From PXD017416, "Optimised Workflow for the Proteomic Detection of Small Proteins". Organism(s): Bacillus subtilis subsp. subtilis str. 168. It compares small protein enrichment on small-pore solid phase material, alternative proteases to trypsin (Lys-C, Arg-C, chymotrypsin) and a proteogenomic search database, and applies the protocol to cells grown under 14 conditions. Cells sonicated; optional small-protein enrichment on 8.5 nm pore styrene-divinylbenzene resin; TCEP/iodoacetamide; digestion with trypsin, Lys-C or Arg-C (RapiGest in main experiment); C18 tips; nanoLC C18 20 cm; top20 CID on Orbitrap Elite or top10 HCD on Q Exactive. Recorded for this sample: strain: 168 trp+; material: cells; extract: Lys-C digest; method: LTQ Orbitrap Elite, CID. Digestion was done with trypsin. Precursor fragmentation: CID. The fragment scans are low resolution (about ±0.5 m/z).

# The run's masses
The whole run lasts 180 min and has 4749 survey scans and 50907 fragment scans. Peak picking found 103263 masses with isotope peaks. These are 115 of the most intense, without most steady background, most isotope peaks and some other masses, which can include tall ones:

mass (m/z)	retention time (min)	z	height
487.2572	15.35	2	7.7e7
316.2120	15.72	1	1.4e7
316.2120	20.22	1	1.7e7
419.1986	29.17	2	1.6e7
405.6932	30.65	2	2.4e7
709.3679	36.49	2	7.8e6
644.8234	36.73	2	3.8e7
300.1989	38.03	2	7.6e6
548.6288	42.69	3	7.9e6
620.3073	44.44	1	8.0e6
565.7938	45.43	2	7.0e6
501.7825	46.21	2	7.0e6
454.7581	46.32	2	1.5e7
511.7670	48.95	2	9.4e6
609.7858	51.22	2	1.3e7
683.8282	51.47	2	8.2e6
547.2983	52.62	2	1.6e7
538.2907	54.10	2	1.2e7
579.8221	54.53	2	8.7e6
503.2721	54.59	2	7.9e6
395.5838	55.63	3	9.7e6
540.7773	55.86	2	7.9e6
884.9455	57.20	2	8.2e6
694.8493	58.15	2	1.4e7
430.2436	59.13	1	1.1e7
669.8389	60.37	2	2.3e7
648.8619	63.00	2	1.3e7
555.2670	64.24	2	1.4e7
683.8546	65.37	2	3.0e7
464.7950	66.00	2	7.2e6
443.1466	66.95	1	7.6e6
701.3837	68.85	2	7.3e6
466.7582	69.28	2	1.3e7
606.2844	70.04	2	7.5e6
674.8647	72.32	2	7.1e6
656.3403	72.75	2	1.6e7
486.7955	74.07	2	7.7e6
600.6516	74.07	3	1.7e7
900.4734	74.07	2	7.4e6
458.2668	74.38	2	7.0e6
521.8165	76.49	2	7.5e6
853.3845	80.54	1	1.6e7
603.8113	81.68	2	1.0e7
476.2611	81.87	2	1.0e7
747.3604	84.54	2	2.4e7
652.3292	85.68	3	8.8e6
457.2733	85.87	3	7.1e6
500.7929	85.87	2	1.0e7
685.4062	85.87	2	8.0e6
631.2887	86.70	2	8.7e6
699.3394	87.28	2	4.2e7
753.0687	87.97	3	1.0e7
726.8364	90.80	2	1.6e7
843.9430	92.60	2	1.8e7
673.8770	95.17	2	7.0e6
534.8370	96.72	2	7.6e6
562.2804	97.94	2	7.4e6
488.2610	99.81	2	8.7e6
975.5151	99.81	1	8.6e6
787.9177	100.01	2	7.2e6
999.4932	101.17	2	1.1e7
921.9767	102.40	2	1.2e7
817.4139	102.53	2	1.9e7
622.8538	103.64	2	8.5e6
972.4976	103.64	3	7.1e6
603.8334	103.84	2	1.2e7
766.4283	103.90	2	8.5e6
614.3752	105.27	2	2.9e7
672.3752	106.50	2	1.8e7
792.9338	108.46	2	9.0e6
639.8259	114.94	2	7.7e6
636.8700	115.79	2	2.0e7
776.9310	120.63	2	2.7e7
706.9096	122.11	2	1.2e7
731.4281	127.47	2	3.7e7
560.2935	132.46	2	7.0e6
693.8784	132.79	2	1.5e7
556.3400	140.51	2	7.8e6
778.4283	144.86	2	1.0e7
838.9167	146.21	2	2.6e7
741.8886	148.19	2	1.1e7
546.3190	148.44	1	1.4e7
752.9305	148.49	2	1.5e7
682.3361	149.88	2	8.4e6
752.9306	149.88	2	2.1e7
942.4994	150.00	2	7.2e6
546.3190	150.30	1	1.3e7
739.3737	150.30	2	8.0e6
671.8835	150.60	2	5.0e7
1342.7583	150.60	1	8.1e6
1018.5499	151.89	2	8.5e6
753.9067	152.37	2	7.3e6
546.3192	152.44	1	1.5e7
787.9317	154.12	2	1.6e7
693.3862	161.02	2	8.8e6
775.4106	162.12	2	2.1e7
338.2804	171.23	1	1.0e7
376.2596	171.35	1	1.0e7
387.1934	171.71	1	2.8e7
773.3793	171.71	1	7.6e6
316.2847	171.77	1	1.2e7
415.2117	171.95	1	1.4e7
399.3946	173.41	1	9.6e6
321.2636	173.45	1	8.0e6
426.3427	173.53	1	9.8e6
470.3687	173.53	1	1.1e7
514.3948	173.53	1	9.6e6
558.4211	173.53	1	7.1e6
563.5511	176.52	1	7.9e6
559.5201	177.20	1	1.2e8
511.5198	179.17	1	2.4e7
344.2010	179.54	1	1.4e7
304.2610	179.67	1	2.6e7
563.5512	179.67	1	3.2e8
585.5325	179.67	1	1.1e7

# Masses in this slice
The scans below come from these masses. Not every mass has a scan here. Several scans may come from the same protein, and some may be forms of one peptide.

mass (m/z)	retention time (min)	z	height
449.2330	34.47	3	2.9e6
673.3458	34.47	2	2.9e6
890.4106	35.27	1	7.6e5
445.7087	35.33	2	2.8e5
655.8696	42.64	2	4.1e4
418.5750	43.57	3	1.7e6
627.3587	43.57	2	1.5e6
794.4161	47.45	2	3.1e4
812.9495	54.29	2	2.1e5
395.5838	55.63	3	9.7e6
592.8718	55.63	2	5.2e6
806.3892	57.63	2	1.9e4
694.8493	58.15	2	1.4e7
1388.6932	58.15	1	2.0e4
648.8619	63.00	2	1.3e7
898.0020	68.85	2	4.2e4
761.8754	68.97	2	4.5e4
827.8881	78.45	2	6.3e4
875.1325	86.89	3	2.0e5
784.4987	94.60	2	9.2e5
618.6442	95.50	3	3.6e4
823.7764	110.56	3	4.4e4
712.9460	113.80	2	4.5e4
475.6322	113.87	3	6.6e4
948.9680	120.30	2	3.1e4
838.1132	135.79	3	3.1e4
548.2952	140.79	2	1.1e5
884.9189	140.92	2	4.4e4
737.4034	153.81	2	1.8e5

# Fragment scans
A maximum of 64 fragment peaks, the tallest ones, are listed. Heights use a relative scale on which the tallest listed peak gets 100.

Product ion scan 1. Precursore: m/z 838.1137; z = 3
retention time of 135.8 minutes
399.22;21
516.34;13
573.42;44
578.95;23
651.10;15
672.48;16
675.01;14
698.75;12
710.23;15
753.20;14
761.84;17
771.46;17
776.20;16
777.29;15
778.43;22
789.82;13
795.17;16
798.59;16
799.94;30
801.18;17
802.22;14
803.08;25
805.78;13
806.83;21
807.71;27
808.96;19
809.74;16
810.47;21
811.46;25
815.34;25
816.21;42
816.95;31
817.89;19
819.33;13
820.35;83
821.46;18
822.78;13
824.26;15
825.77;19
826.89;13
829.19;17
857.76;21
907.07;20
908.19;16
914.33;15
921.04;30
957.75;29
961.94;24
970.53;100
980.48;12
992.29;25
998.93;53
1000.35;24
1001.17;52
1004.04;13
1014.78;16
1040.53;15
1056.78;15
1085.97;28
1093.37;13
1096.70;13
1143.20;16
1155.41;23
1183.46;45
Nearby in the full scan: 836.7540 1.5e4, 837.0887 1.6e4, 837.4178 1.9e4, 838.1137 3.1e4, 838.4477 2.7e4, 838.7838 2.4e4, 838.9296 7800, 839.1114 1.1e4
Peak assignments:
- b(4), 399.22
- y(6), 516.34
- y(7), 573.42
- y(8), 672.48
- y(9), 771.46
- b(15)²⁺, 789.82
- y(17)²⁺, 857.76
- b(17)²⁺, 921.04
- y(19)²⁺, 957.75
- b(18)²⁺, 970.53
- b(19)²⁺, 998.93
- y(20)²⁺, 1001.17
- y(23)²⁺, 1143.20
- b(23)²⁺, 1155.41
- b(24)²⁺, 1183.46
Peptide call: [Carbamyl]-ALNGISVTIHPGEFVYVVGPSGAGK
P(correct): 85%
Source protein: Cell division ATP-binding protein FtsE (ftsE, O34814)

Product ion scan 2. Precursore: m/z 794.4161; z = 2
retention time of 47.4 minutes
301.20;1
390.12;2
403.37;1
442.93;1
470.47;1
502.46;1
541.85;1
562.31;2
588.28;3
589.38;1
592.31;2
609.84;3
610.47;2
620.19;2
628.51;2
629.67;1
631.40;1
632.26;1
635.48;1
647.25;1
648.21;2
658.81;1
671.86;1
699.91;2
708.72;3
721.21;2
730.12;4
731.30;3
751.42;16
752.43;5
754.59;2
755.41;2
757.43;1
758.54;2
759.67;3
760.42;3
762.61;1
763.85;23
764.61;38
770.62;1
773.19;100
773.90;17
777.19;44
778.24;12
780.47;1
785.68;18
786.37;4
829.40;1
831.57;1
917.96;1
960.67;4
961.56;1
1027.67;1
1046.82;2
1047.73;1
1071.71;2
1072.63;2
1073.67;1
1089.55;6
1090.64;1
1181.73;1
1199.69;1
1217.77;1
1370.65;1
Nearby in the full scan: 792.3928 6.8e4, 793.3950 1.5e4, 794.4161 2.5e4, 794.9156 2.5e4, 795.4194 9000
Peak assignments:
- b(6)-H2O, 610.47
- y(13)²⁺, 730.12
- y(6), 760.42
- parent-H2O²⁺, 785.68
- y(8), 960.67
- y(8) 13C, 961.56
- y(9), 1089.55
- y(9) 13C, 1090.64
Peptide call: EGIAKEEAEELK[Carbamyl]AK
P(correct): 40%
Source protein: Large ribosomal subunit protein bL12 (rplL, P02394), if the peptide is right

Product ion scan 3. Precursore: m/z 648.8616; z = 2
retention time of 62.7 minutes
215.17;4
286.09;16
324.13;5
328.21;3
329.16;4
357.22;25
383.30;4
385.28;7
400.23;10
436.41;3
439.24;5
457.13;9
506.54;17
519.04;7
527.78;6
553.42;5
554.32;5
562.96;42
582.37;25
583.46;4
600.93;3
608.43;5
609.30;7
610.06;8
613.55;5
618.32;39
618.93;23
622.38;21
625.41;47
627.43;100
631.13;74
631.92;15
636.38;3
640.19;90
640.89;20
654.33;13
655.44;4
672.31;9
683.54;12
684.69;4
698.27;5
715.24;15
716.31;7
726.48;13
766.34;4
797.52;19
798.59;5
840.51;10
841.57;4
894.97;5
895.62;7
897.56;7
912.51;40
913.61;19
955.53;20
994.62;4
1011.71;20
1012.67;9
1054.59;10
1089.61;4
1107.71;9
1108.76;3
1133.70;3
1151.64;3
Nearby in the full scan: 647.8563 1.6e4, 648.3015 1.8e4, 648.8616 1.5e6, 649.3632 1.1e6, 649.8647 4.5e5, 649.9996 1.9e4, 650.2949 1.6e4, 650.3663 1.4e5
Peak assignments:
- a(2), 215.17
- y(2)-NH3, 286.09
- b(3)-H2O, 324.13
- y(3)-NH3, 383.30
- y(3), 400.23
- b(4)-H2O, 439.24
- b(4), 457.13
- y(9)²⁺, 527.78
- y(5)-NH3, 608.43
- y(5), 625.41
- parent-H2O²⁺, 640.19
- b(6)-H2O, 654.33
- b(6), 672.31
- y(6), 726.48
- y(7), 840.51
- y(7) 13C, 841.57
- b(8), 897.56
- y(8), 955.53
- b(9), 994.62
- y(9), 1054.59
- b(10)-H2O, 1089.61
- b(10), 1107.71
- b(10) 13C, 1108.76
Peptide call: ELVDNTPKPLK[Carbamyl]
P(correct): 70%
Competing matches: ELVDNTPK[Carbamyl]PLK - 5%
These differ only in where the modification sits.
Source protein: Large ribosomal subunit protein bL12 (rplL, P02394), if the peptide is right

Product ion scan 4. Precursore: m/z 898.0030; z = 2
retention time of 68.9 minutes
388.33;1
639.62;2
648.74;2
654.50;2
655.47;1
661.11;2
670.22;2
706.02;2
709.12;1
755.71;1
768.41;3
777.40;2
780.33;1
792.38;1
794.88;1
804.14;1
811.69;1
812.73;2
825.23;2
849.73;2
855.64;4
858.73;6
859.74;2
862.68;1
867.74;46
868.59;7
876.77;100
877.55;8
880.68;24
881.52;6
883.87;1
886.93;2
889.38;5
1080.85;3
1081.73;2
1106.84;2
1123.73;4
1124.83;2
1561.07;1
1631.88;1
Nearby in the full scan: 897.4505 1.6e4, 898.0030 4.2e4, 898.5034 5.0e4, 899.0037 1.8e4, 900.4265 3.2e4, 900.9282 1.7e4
Peak assignments: none made
Peptide call: unknown

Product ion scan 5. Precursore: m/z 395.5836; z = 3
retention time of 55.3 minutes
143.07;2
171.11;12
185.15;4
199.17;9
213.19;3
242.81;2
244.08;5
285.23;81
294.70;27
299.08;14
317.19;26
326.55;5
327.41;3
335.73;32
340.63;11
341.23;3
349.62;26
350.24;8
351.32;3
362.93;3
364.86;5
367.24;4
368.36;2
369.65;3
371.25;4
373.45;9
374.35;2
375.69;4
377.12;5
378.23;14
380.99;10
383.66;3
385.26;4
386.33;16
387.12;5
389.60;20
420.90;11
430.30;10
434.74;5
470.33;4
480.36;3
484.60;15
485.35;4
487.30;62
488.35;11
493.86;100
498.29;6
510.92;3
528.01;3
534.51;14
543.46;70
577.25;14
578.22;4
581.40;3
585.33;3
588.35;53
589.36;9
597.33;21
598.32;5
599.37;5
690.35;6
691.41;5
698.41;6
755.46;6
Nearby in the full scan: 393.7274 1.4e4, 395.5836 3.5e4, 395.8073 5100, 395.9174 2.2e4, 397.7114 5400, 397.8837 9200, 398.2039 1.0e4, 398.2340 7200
Peak assignments:
- a(2), 171.11
- b(2), 199.17
- y(6)²⁺, 294.70
- b(5)²⁺, 299.08
- y(3), 317.19
- b(6)²⁺, 349.62
- b(7)²⁺, 378.23
- parent-H2O³⁺, 389.60
- y(4), 430.30
- b(8)²⁺, 434.74
- y(5), 487.30
- y(5) 13C, 488.35
- y(9)²⁺, 493.86
- y(10)-H2O²⁺, 534.51
- y(10)²⁺, 543.46
- y(6), 588.35
- y(6) 13C, 589.36
- b(5), 597.33
- b(5) 13C, 598.32
- b(6), 698.41
- b(7), 755.46
Peptide call: VVREITGLGLK
P(correct): 99%
Source protein: Large ribosomal subunit protein bL12 (rplL, P02394)

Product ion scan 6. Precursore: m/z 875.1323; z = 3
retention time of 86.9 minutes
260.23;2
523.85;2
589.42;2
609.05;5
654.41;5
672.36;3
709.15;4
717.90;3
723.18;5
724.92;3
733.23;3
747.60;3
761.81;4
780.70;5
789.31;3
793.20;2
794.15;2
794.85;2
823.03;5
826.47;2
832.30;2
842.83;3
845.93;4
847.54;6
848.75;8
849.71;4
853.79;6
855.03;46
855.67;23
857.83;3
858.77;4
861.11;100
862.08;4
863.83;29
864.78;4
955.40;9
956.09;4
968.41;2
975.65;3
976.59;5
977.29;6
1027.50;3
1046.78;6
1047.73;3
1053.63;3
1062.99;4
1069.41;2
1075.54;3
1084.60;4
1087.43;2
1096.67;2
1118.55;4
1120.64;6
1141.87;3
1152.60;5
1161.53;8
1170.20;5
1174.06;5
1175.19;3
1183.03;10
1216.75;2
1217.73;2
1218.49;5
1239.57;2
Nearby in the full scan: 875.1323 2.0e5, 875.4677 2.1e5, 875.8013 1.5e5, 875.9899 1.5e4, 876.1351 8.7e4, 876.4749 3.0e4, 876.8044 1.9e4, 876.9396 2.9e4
Peak assignments:
- y(2), 260.23
- y(5), 589.42
- y(11)²⁺, 609.05
- b(6), 672.36
- y(7), 847.54
- y(15)-H2O²⁺, 855.03
- y(15)²⁺, 863.83
- b(19)²⁺, 1053.63
- b(21)²⁺, 1183.03
- y(11), 1216.75
Peptide call: ELVDNTPKPLK[Carbamyl]EGIAKEEAEELK
P(correct): 70%
Competing matches: ELVDNTPK[Carbamyl]PLKEGIAKEEAEELK - 15%
These differ only in where the modification sits.
Source protein: Large ribosomal subunit protein bL12 (rplL, P02394), if the peptide is right

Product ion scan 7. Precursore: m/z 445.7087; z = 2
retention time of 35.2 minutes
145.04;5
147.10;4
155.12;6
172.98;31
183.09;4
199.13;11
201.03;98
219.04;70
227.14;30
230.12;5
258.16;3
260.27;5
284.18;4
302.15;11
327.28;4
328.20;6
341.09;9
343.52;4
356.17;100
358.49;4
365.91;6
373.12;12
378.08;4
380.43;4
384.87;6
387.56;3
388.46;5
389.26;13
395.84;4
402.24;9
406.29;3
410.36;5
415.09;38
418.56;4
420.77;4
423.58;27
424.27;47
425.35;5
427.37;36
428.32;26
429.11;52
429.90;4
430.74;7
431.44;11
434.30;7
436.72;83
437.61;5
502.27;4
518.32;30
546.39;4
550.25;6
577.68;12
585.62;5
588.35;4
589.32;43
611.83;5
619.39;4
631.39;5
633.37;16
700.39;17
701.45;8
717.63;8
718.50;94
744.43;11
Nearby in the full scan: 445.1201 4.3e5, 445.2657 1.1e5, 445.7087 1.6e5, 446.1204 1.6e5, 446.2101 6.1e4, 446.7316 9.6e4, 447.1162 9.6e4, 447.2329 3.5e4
Peak assignments:
- a(1), 145.04
- y(1), 147.10
- b(1), 172.98
- y(2), 260.27
- b(2)-H2O, 284.18
- b(2), 302.15
- b(3), 373.12
- y(3), 389.26
- parent-H2O²⁺, 436.72
- b(4), 502.27
- y(4), 518.32
- y(5), 589.32
- b(5), 631.39
- y(6)-H2O, 700.39
- y(6)-H2O 13C, 701.45
- y(6), 718.50
- b(6), 744.43
Peptide call: [Carbamyl]-EEAEELK
P(correct): 85%
Source protein: Large ribosomal subunit protein bL12 (rplL, P02394)

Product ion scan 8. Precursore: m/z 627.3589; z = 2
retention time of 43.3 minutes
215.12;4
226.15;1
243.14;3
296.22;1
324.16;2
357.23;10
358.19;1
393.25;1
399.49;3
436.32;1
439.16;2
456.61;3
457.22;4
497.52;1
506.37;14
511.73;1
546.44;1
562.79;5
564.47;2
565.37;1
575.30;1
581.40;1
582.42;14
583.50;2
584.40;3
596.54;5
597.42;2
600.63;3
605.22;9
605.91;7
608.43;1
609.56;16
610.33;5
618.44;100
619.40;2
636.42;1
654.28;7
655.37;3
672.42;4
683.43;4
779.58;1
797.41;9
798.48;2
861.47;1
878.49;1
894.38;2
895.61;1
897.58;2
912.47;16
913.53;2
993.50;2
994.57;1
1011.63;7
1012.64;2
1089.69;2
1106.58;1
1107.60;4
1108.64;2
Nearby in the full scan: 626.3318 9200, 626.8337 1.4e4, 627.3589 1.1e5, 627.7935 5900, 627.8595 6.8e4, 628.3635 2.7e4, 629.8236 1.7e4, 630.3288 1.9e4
Peak assignments:
- a(2), 215.12
- b(3)-H2O, 324.16
- y(3), 357.23
- y(3) 13C, 358.19
- y(7)²⁺, 399.49
- b(4)-H2O, 439.16
- b(4), 457.22
- y(9)²⁺, 506.37
- y(10)²⁺, 562.79
- y(5), 582.42
- y(5) 13C, 583.50
- parent-H2O²⁺, 618.44
- b(6)-H2O, 654.28
- b(6), 672.42
- y(6), 683.43
- y(7), 797.41
- y(7) 13C, 798.48
- y(8), 912.47
- y(8) 13C, 913.53
- y(9)-H2O, 993.50
- y(9), 1011.63
- y(9) 13C, 1012.64
Peptide call: ELVDNTPKPLK
P(correct): 99%
Source protein: Large ribosomal subunit protein bL12 (rplL, P02394)

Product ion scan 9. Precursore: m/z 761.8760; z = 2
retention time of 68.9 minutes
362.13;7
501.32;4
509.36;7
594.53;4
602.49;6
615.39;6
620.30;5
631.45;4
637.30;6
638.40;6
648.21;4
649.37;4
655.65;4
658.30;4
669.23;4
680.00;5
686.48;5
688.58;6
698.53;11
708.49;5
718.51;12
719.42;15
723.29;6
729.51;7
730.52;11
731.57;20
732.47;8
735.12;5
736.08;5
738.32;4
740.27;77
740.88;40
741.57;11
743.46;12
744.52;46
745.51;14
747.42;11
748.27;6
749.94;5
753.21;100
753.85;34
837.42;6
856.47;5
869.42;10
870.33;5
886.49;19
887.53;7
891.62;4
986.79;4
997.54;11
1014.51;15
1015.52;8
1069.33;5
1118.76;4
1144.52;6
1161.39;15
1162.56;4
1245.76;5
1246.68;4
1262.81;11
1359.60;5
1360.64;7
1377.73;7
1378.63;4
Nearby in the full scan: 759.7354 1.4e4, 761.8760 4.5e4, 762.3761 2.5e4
Peak assignments:
- y(3), 362.13
- b(4), 501.32
- y(4), 509.36
- b(5), 615.39
- y(5)-NH3, 620.30
- y(5), 637.30
- b(6), 686.48
- parent-H2O²⁺, 753.21
- parent-NH3²⁺, 753.85
- y(7), 837.42
- b(8)-NH3, 869.42
- b(8)-NH3 13C, 870.33
- b(8), 886.49
- b(8) 13C, 887.53
- b(9)-NH3, 997.54
- b(9), 1014.51
- b(9) 13C, 1015.52
- b(10)-NH3, 1144.52
- b(11), 1262.81
- b(12)-NH3, 1359.60
Peptide call: [Carbamyl]-RMGLNAAEQFTNK
P(correct): 50%
Source protein: HPr kinase/phosphorylase (hprK, O34483), if the peptide is right

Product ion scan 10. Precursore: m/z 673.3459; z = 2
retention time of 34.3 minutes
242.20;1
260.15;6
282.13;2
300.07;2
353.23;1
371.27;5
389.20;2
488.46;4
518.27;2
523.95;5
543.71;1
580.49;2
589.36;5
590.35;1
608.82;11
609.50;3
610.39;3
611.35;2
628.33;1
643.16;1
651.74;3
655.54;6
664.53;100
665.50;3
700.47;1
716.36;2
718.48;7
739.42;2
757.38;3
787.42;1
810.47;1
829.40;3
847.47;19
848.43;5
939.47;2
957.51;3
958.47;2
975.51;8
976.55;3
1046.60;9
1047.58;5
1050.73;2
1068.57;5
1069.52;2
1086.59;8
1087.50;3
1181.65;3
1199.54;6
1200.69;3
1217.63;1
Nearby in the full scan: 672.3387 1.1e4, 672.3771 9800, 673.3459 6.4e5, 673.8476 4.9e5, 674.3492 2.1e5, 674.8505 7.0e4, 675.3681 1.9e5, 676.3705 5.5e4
Relative to scan 7, this peptide measures about 455.27 Da heavier. Recurring here: scan 7's y(2), y(3), y(4), y(5) and y(6). Shifted by that mass: scan 7's b(2) to 757.38 (b(7) here), b(5) to 1086.59 (b(10) here), b(6) to 1199.54 (b(11) here).
Peak assignments:
- y(2), 260.15
- b(3)-H2O, 282.13
- b(4)-H2O, 353.23
- y(3), 389.20
- y(8)²⁺, 488.46
- y(4), 518.27
- y(9)²⁺, 523.95
- y(5), 589.36
- y(5) 13C, 590.35
- y(11)²⁺, 608.82
- b(6)-H2O, 610.39
- parent-H2O²⁺, 664.53
- y(6), 718.48
- b(7)-H2O, 739.42
- b(7), 757.38
- b(8)-H2O, 810.47
- y(7)-H2O, 829.40
- y(7), 847.47
- y(7) 13C, 848.43
- b(9)-H2O, 939.47
- y(8), 975.51
- y(8) 13C, 976.55
- y(9), 1046.60
- y(9) 13C, 1047.58
- b(10)-H2O, 1068.57
- b(10), 1086.59
- b(10) 13C, 1087.50
- b(11)-H2O, 1181.65
- b(11), 1199.54
- b(11) 13C, 1200.69
Peptide call: EGIAKEEAEELK
P(correct): 99%
Source protein: Large ribosomal subunit protein bL12 (rplL, P02394)

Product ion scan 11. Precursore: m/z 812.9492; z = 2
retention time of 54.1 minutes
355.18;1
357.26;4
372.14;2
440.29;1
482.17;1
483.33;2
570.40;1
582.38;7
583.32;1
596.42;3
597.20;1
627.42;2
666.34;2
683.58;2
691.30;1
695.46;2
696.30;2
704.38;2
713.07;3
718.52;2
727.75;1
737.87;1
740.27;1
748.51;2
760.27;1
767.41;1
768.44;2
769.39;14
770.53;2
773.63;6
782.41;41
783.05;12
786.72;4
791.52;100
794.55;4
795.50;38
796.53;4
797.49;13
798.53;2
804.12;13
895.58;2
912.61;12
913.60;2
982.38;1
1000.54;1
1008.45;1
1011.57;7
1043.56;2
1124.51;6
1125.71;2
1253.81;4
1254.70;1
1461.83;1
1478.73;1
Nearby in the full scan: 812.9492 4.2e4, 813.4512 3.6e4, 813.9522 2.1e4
Compared with scan 8, the neutral mass is about 371.18 Da heavier. The peaks in common include scan 8's y(3), y(5), y(7), y(8) and y(9).
Peak assignments:
- y(3), 357.26
- b(4)-H2O, 483.33
- y(5), 582.38
- y(5) 13C, 583.32
- b(5)-H2O, 596.42
- y(7), 797.49
- y(7) 13C, 798.53
- parent-H2O²⁺, 804.12
- y(8), 912.61
- y(8) 13C, 913.60
- y(9), 1011.57
- y(10), 1124.51
- y(10) 13C, 1125.71
- y(11), 1253.81
- y(11) 13C, 1254.70
- b(13), 1478.73
Peptide call: [Carbamyl]-EAKELVDNTPKPLK
P(correct): 60%
Competing matches: EAK[Carbamyl]ELVDNTPKPLK - 15%
These differ only in where the modification sits.
Source protein: Large ribosomal subunit protein bL12 (rplL, P02394), if the peptide is right

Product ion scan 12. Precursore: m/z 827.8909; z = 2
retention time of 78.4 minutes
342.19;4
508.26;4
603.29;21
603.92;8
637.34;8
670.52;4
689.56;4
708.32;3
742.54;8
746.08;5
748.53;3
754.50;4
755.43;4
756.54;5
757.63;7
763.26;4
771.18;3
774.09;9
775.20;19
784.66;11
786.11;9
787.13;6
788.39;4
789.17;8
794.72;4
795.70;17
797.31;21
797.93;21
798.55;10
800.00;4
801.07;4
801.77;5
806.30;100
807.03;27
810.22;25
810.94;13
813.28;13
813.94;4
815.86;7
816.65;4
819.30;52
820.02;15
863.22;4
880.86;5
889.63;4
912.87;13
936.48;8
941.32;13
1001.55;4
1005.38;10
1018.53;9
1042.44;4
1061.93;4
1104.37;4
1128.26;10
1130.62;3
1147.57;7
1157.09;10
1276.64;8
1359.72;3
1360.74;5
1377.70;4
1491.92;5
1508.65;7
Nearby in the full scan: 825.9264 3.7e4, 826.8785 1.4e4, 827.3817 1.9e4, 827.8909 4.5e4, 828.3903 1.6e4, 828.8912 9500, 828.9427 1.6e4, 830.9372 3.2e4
Peak assignments:
- y(4), 508.26
- y(10)²⁺, 603.29
- y(5), 637.34
- y(12)²⁺, 742.54
- parent-H2O²⁺, 819.30
- b(7), 889.63
- y(8), 936.48
- b(8)-NH3, 1001.55
- b(8), 1018.53
- b(9)-NH3, 1130.62
- b(9), 1147.57
- b(10), 1276.64
- b(11)-H2O, 1359.72
- b(11)-NH3, 1360.74
- b(11), 1377.70
- b(12), 1508.65
Peptide call: [Carbamyl]-QYDRLGLEEETMK
P(correct): 85%
Source protein: HPr kinase/phosphorylase (hprK, O34483)

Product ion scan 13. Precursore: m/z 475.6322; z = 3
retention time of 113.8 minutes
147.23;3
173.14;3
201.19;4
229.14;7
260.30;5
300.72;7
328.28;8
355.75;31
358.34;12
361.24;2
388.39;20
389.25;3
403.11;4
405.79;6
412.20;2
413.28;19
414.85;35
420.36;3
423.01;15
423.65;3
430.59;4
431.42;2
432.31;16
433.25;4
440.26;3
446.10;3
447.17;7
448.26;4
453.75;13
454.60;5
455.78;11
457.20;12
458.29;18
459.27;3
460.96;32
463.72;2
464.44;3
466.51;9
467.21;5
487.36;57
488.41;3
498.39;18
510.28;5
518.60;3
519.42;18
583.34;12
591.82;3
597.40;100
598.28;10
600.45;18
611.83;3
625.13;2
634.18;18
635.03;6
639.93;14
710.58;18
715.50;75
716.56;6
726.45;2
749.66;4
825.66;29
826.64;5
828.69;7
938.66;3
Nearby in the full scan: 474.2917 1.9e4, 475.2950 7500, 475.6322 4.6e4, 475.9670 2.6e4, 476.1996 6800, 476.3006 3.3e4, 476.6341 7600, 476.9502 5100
Peak assignments:
- y(1), 147.23
- y(2), 260.30
- b(6)²⁺, 355.75
- y(6)²⁺, 358.34
- y(3), 388.39
- y(3) 13C, 389.25
- b(7)²⁺, 413.28
- y(7)²⁺, 414.85
- b(8)-H2O²⁺, 460.96
- y(8)²⁺, 464.44
- y(4), 487.36
- y(4) 13C, 488.41
- b(4), 498.39
- b(9)²⁺, 519.42
- b(10)²⁺, 583.34
- b(5), 597.40
- b(5) 13C, 598.28
- y(5), 600.45
- b(11)²⁺, 639.93
- b(6), 710.58
- y(6), 715.50
- y(6) 13C, 716.56
- b(7), 825.66
- b(7) 13C, 826.64
- y(7), 828.69
- b(8), 938.66
Peptide call: RVLEVLDLVQLK
P(correct): 99%
Source protein: Cell division ATP-binding protein FtsE (ftsE, O34814)

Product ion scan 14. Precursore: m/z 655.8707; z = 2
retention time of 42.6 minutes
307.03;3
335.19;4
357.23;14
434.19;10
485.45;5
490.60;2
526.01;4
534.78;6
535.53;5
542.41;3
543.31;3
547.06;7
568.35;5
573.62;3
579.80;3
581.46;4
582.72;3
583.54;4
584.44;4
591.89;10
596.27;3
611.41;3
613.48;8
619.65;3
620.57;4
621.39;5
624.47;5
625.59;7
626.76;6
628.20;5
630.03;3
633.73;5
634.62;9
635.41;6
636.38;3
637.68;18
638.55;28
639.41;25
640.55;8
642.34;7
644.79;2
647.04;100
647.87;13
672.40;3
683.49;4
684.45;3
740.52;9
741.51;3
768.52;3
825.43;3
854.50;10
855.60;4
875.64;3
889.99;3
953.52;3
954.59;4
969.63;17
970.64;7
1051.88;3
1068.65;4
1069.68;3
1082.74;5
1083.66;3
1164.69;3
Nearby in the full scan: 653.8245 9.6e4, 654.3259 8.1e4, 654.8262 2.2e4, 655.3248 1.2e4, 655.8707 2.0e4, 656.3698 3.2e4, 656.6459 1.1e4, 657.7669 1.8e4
Compared with scan 8, the neutral mass is about 57.02 Da heavier. Recurring here: that scan's b(6) and y(3). Shifted by that mass: that scan's y(5) to 639.41, y(6) to 740.52, y(7) to 854.50, y(8) to 969.63, y(9) to 1068.65.
Peak assignments:
- y(3), 357.23
- y(9)²⁺, 534.78
- y(4), 542.41
- a(5), 543.31
- y(5)-H2O, 621.39
- y(5), 639.41
- y(5) 13C, 640.55
- parent-H2O²⁺, 647.04
- b(6), 672.40
- y(6), 740.52
- y(6) 13C, 741.51
- y(7), 854.50
- y(7) 13C, 855.60
- b(8), 954.59
- y(8), 969.63
- y(8) 13C, 970.64
- y(9), 1068.65
- y(9) 13C, 1069.68
Peptide call: ELVDNTPK[Carbamidomethyl]PLK
P(correct): 75%
Source protein: Large ribosomal subunit protein bL12 (rplL, P02394), if the peptide is right

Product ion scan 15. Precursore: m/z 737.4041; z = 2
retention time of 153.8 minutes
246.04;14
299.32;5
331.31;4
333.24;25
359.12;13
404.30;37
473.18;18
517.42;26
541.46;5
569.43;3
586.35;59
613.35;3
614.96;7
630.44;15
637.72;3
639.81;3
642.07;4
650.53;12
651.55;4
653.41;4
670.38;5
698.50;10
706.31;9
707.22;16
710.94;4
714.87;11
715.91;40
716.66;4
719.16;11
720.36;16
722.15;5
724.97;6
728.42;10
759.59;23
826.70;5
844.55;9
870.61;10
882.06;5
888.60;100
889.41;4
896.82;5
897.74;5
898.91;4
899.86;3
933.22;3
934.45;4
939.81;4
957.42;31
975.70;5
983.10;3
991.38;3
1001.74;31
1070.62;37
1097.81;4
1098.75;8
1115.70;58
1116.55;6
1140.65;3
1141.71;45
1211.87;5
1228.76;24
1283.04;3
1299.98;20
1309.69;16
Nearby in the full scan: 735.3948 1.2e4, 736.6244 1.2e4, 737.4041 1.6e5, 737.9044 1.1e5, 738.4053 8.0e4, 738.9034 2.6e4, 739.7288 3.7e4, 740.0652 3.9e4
Peak assignments:
- b(2), 246.04
- a(3), 331.31
- y(3), 333.24
- b(3), 359.12
- y(4), 404.30
- b(4), 473.18
- y(5), 517.42
- b(5)-NH3, 569.43
- b(5), 586.35
- y(6)-NH3, 613.35
- y(11)²⁺, 614.96
- y(6), 630.44
- y(12)²⁺, 650.53
- b(6)-NH3, 698.50
- parent-H2O²⁺, 728.42
- y(7), 759.59
- b(7), 844.55
- y(8)-H2O, 870.61
- y(8), 888.60
- y(8) 13C, 889.41
- b(8), 957.42
- y(9), 1001.74
- b(9), 1070.62
- y(10)-H2O, 1097.81
- y(10)-NH3, 1098.75
- y(10), 1115.70
- y(10) 13C, 1116.55
- b(10), 1141.71
- y(11) or b(11), 1228.76
- y(12), 1299.98
- b(12)-H2O, 1309.69
Peptide call: [Carbamyl]-MALNIEEIIASVK
P(correct): 90%
Source protein: Large ribosomal subunit protein bL12 (rplL, P02394)

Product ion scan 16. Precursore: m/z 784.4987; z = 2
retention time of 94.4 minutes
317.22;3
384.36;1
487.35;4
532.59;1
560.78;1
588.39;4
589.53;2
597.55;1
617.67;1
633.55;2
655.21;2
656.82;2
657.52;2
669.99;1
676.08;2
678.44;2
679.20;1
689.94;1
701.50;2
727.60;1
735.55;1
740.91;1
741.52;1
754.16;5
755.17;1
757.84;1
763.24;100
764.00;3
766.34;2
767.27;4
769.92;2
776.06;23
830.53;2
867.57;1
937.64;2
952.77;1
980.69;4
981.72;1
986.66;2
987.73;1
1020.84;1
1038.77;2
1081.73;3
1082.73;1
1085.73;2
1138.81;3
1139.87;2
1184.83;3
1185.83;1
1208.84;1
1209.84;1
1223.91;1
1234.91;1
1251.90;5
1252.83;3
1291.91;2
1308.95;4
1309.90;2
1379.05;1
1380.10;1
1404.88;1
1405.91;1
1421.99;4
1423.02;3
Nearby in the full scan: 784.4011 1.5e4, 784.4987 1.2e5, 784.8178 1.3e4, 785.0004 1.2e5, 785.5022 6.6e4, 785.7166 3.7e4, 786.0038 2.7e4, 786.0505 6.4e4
Relative to scan 5, this peptide measures about 383.25 Da heavier. Recurring here: that scan's y(3), y(5) and y(6). Moved by the same mass: scan 5's b(5) to 980.69 (b(8) here), b(6) to 1081.73 (b(9) here), b(7) to 1138.81 (b(10) here).
Peak assignments:
- y(3), 317.22
- y(5), 487.35
- y(6), 588.39
- y(6) 13C, 589.53
- b(8), 980.69
- b(8) 13C, 981.72
- b(9), 1081.73
- b(9) 13C, 1082.73
- y(10), 1085.73
- b(10), 1138.81
- b(10) 13C, 1139.87
- y(11), 1184.83
- y(11) 13C, 1185.83
- b(11), 1251.90
- b(11) 13C, 1252.83
- b(12), 1308.95
- b(12) 13C, 1309.90
- b(13), 1421.99
- b(13) 13C, 1423.02
Peptide call: [Carbamyl]-VIKVVREITGLGLK
P(correct): 70%
Competing matches: VIK[Carbamyl]VVREITGLGLK - 20%
These differ only in where the modification sits.
Source protein: Large ribosomal subunit protein bL12 (rplL, P02394)

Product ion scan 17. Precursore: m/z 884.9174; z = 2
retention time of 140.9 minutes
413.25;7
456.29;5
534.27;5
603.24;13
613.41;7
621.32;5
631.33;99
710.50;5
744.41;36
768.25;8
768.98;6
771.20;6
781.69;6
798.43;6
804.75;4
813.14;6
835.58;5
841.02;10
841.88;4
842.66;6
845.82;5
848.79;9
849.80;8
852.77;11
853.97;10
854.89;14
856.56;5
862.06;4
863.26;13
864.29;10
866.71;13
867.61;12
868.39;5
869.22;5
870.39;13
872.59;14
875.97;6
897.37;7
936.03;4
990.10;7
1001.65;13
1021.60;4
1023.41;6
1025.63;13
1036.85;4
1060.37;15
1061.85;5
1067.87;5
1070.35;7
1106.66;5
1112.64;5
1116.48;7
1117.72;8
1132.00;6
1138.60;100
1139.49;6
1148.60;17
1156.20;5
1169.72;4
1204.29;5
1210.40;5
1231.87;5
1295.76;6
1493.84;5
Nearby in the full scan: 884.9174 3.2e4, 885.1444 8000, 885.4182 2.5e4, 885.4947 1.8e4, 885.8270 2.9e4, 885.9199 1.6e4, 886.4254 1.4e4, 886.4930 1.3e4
Peak assignments:
- b(4)-H2O, 456.29
- y(4), 534.27
- b(5)-H2O, 603.24
- y(5)-H2O, 613.41
- b(5), 621.32
- y(5), 631.33
- y(6), 744.41
- b(6), 768.25
- y(13)²⁺, 813.14
- y(7), 872.59
- parent-H2O²⁺, 875.97
- b(7), 897.37
- y(8), 1001.65
- b(8), 1025.63
- b(9), 1138.60
- b(9) 13C, 1139.49
- y(9), 1148.60
- y(10), 1295.76
- b(12), 1493.84
Peptide call: [Carbamyl]-TELSFFEQLPEEEK
P(correct): 85%
Source protein: HPr kinase/phosphorylase (hprK, O34483)

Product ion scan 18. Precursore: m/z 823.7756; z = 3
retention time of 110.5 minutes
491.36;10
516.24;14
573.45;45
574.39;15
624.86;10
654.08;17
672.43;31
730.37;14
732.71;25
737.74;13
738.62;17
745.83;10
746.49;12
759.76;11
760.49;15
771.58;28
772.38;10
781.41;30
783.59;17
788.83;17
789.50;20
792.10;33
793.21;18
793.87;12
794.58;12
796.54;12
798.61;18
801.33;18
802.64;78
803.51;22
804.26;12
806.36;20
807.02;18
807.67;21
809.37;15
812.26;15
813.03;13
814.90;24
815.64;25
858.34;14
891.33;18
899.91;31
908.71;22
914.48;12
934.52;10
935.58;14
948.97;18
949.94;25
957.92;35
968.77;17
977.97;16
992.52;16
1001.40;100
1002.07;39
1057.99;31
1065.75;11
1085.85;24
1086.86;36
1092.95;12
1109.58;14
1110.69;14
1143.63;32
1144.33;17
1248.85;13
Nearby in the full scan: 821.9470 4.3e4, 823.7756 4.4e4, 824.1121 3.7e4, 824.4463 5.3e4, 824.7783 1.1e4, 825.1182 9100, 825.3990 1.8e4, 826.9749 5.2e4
Against scan 1, this peptide measures about 43.01 Da lighter. Shared peaks include scan 1's y(6), y(7), y(8), y(9), y(19)²⁺ and y(20)²⁺. Shifted by that mass, divided by the ion's charge: scan 1's b(17)²⁺ to 899.91.
Peak assignments:
- y(6), 516.24
- y(7), 573.45
- y(7) 13C, 574.39
- y(8), 672.43
- y(15)²⁺, 732.71
- b(8)-H2O, 738.62
- y(9), 771.58
- y(9) 13C, 772.38
- y(16)²⁺, 801.33
- b(17)²⁺, 899.91
- y(10), 934.52
- y(19)²⁺, 957.92
- b(19)²⁺, 977.97
- y(20)²⁺, 1001.40
- y(21)²⁺, 1057.99
Peptide call: ALNGISVTIHPGEFVYVVGPSGAGK
P(correct): 90%
Source protein: Cell division ATP-binding protein FtsE (ftsE, O34814)

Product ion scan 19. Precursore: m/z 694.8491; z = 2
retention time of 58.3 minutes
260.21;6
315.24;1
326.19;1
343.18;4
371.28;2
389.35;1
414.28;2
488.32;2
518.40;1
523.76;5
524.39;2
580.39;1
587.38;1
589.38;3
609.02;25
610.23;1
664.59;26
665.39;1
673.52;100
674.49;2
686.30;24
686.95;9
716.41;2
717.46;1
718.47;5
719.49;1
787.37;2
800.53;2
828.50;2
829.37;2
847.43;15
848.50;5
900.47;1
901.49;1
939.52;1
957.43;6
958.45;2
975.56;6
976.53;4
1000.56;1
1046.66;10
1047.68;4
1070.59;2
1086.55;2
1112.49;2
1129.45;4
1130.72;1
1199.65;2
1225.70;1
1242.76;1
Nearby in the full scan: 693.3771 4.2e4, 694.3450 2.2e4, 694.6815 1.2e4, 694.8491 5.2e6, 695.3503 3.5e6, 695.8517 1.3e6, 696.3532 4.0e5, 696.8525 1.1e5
Relative to scan 10, this peptide measures about 43.01 Da heavier. Recurring here: that scan's y(5), y(6), y(7), y(8), y(8)²⁺, y(9), y(9)²⁺ and y(11)²⁺. Moved by the same mass: that scan's b(10) to 1129.45.
Peak assignments:
- y(2), 260.21
- b(3), 343.18
- y(3)-H2O, 371.28
- y(8)²⁺, 488.32
- y(9)²⁺, 523.76
- y(5), 589.38
- y(11)²⁺, 609.02
- y(6), 718.47
- y(6) 13C, 719.49
- y(7), 847.43
- y(7) 13C, 848.50
- y(8)-H2O, 957.43
- y(8), 975.56
- y(8) 13C, 976.53
- y(9), 1046.66
- y(9) 13C, 1047.68
- b(10)-NH3, 1112.49
- b(10), 1129.45
Peptide call: [Carbamyl]-EGIAKEEAEELK
P(correct): 90%
Source protein: Large ribosomal subunit protein bL12 (rplL, P02394)

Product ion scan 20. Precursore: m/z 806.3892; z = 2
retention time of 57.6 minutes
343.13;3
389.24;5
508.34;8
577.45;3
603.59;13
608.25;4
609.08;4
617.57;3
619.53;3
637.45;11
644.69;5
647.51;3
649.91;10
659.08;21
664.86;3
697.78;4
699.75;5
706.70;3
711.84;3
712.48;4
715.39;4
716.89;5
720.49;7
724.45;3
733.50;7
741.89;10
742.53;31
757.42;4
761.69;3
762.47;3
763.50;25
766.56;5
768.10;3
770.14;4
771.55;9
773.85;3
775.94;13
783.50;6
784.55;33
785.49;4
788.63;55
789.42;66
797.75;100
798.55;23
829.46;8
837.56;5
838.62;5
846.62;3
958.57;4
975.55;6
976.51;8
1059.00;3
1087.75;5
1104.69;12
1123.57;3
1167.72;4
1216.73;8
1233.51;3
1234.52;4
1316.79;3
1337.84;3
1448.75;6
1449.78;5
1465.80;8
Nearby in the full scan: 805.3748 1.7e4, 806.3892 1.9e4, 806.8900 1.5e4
Relative to scan 12, this peptide measures about 43.00 Da lighter. The peaks in common include that scan's y(4), y(5), y(10)²⁺ and y(12)²⁺. Shifted by that mass: scan 12's b(7) to 846.62, b(8) to 975.55, b(9) to 1104.69, b(12) to 1465.80.
Peak assignments:
- b(3)-H2O, 389.24
- y(4), 508.34
- y(10)²⁺, 603.59
- y(5), 637.45
- b(11)-H2O²⁺, 659.08
- b(6)-H2O, 715.39
- b(6), 733.50
- y(12)²⁺, 742.53
- y(6), 766.56
- parent-H2O²⁺, 797.75
- b(7)-NH3, 829.46
- b(7), 846.62
- b(8)-NH3, 958.57
- b(8), 975.55
- b(9), 1104.69
- b(10)-NH3, 1216.73
- b(11)-H2O, 1316.79
- b(12)-NH3, 1448.75
- b(12)-NH3 13C, 1449.78
- b(12), 1465.80
Peptide call: QYDRLGLEEETMK
P(correct): 99%
Source protein: HPr kinase/phosphorylase (hprK, O34483)

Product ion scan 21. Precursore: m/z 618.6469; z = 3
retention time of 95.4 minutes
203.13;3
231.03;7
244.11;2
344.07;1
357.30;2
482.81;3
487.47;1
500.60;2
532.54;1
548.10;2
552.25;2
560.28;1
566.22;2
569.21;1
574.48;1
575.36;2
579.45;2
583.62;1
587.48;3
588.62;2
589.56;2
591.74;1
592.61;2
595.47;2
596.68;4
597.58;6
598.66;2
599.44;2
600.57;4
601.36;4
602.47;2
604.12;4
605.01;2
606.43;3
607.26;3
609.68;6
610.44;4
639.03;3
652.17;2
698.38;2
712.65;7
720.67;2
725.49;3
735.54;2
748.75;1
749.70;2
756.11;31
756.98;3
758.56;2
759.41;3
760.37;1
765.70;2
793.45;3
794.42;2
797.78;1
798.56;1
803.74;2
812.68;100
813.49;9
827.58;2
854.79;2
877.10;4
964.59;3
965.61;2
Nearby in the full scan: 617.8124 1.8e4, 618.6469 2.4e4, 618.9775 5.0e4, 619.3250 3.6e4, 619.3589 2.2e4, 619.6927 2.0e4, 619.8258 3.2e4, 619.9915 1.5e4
Peak assignments:
- a(2), 203.13
- b(2), 231.03
- b(8)-H2O²⁺, 482.81
- y(10)²⁺, 639.03
- y(11)²⁺, 712.65
- b(6), 725.49
- y(12)²⁺, 756.11
- y(6), 759.41
- y(6) 13C, 760.37
- y(13)²⁺, 812.68
- y(14)²⁺, 877.10
Peptide call: TELSFFEQLPEEEKK
P(correct): 99%
Source protein: HPr kinase/phosphorylase (hprK, O34483)

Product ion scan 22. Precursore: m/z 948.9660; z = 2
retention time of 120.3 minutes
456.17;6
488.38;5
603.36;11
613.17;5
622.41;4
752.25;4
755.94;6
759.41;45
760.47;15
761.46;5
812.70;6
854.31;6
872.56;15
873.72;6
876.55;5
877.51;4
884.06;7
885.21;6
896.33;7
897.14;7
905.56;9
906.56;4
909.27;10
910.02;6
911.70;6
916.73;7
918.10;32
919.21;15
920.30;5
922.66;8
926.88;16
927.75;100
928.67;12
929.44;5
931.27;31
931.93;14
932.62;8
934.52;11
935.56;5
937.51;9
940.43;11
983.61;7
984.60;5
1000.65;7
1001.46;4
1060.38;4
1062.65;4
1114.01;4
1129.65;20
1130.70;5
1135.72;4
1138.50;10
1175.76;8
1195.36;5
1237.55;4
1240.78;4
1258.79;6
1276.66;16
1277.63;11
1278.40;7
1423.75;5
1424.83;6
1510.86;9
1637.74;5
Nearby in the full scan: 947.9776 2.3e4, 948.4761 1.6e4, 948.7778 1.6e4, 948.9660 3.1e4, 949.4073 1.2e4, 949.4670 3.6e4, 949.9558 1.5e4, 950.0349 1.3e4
Relative to scan 21, this peptide measures about 43.00 Da heavier. The peaks in common include that scan's y(6), y(12)²⁺ and y(13)²⁺.
Peak assignments:
- b(5)-H2O, 603.36
- y(12)²⁺, 755.94
- y(6), 759.41
- y(6) 13C, 760.47
- y(13)²⁺, 812.70
- y(7), 872.56
- y(7) 13C, 873.72
- y(8)-NH3, 983.61
- y(8)-NH3 13C, 984.60
- y(8), 1000.65
- y(8) 13C, 1001.46
- y(9), 1129.65
- y(9) 13C, 1130.70
- b(9), 1138.50
- y(10)-H2O, 1258.79
- y(10), 1276.66
- y(10) 13C, 1277.63
- y(11), 1423.75
- y(12), 1510.86
Peptide call: [Carbamyl]-TELSFFEQLPEEEKK
P(correct): 85%
Source protein: HPr kinase/phosphorylase (hprK, O34483)

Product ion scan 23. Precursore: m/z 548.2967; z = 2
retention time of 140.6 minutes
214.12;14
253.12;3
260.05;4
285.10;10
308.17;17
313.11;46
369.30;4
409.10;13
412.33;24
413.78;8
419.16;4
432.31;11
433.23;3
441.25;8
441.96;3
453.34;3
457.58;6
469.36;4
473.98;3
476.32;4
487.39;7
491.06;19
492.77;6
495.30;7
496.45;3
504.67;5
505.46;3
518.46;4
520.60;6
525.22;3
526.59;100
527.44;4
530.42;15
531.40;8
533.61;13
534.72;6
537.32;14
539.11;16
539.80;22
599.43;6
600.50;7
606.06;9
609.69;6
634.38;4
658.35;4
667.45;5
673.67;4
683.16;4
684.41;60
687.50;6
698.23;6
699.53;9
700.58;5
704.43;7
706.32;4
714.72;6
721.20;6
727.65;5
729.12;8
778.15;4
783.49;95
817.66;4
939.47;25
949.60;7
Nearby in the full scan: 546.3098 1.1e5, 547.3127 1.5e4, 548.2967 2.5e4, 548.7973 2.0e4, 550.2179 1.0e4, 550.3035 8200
Peak assignments:
- b(2), 214.12
- a(3), 285.10
- b(3), 313.11
- b(4), 412.33
- y(4), 537.32
- parent-H2O²⁺, 539.11
- y(5)-NH3, 667.45
- y(5), 684.41
- b(6), 687.50
- y(6), 783.49
- y(8), 939.47
- b(8), 949.60
Peptide call: [Carbamyl]-IGVVFQDFK
P(correct): 90%
Source protein: Cell division ATP-binding protein FtsE (ftsE, O34814)

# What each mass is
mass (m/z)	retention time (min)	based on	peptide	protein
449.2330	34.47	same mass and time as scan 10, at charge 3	EGIAKEEAEELK	rplL
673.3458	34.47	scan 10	EGIAKEEAEELK	rplL
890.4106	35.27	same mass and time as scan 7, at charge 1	[Carbamyl]-EEAEELK	rplL
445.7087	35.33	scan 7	[Carbamyl]-EEAEELK	rplL
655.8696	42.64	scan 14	ELVDNTPK[Carbamidomethyl]PLK (uncertain)	rplL, if the peptide is right
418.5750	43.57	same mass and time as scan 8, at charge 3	ELVDNTPKPLK	rplL
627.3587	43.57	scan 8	ELVDNTPKPLK	rplL
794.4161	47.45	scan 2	EGIAKEEAEELK[Carbamyl]AK (only a guess)	rplL, if the peptide is right
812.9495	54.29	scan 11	[Carbamyl]-EAKELVDNTPKPLK (uncertain)	rplL, if the peptide is right
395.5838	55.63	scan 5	VVREITGLGLK	rplL
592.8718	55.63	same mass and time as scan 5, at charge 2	VVREITGLGLK	rplL
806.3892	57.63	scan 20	QYDRLGLEEETMK	hprK
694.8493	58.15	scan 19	[Carbamyl]-EGIAKEEAEELK	rplL
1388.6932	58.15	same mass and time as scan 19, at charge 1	[Carbamyl]-EGIAKEEAEELK	rplL
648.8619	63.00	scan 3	ELVDNTPKPLK[Carbamyl] (uncertain)	rplL, if the peptide is right
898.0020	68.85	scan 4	unknown	-
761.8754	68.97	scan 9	[Carbamyl]-RMGLNAAEQFTNK (uncertain)	hprK, if the peptide is right
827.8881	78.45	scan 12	[Carbamyl]-QYDRLGLEEETMK	hprK
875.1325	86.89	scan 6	ELVDNTPKPLK[Carbamyl]EGIAKEEAEELK (uncertain)	rplL, if the peptide is right
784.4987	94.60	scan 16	[Carbamyl]-VIKVVREITGLGLK (site uncertain)	rplL
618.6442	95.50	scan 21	TELSFFEQLPEEEKK	hprK
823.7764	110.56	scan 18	ALNGISVTIHPGEFVYVVGPSGAGK	ftsE
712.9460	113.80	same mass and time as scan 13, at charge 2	RVLEVLDLVQLK	ftsE
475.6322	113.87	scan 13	RVLEVLDLVQLK	ftsE
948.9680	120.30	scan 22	[Carbamyl]-TELSFFEQLPEEEKK	hprK
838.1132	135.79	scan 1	[Carbamyl]-ALNGISVTIHPGEFVYVVGPSGAGK	ftsE
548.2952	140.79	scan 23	[Carbamyl]-IGVVFQDFK	ftsE
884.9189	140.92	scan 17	[Carbamyl]-TELSFFEQLPEEEK	hprK
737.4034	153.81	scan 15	[Carbamyl]-MALNIEEIIASVK	rplL

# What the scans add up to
- Scans 1, 13, 18 and 23: 3 peptides of Cell division ATP-binding protein FtsE (ftsE, O34814). These scans cover residues 17-41, 81-89 and 117-128 of its 228 residues.
- Scans 5, 7, 8, 10, 15, 16 and 19: 6 peptides of Large ribosomal subunit protein bL12 (rplL, P02394). These scans cover residues 1-13, 71-84 and 88-110 of its 123 residues. Scans 2, 3, 6, 11 and 14 may belong here too.
- Scans 12, 17, 20, 21 and 22: 3 peptides of HPr kinase/phosphorylase (hprK, O34483). These scans cover residues 58-72 and 240-252 of its 310 residues. Scan 9 may belong here too.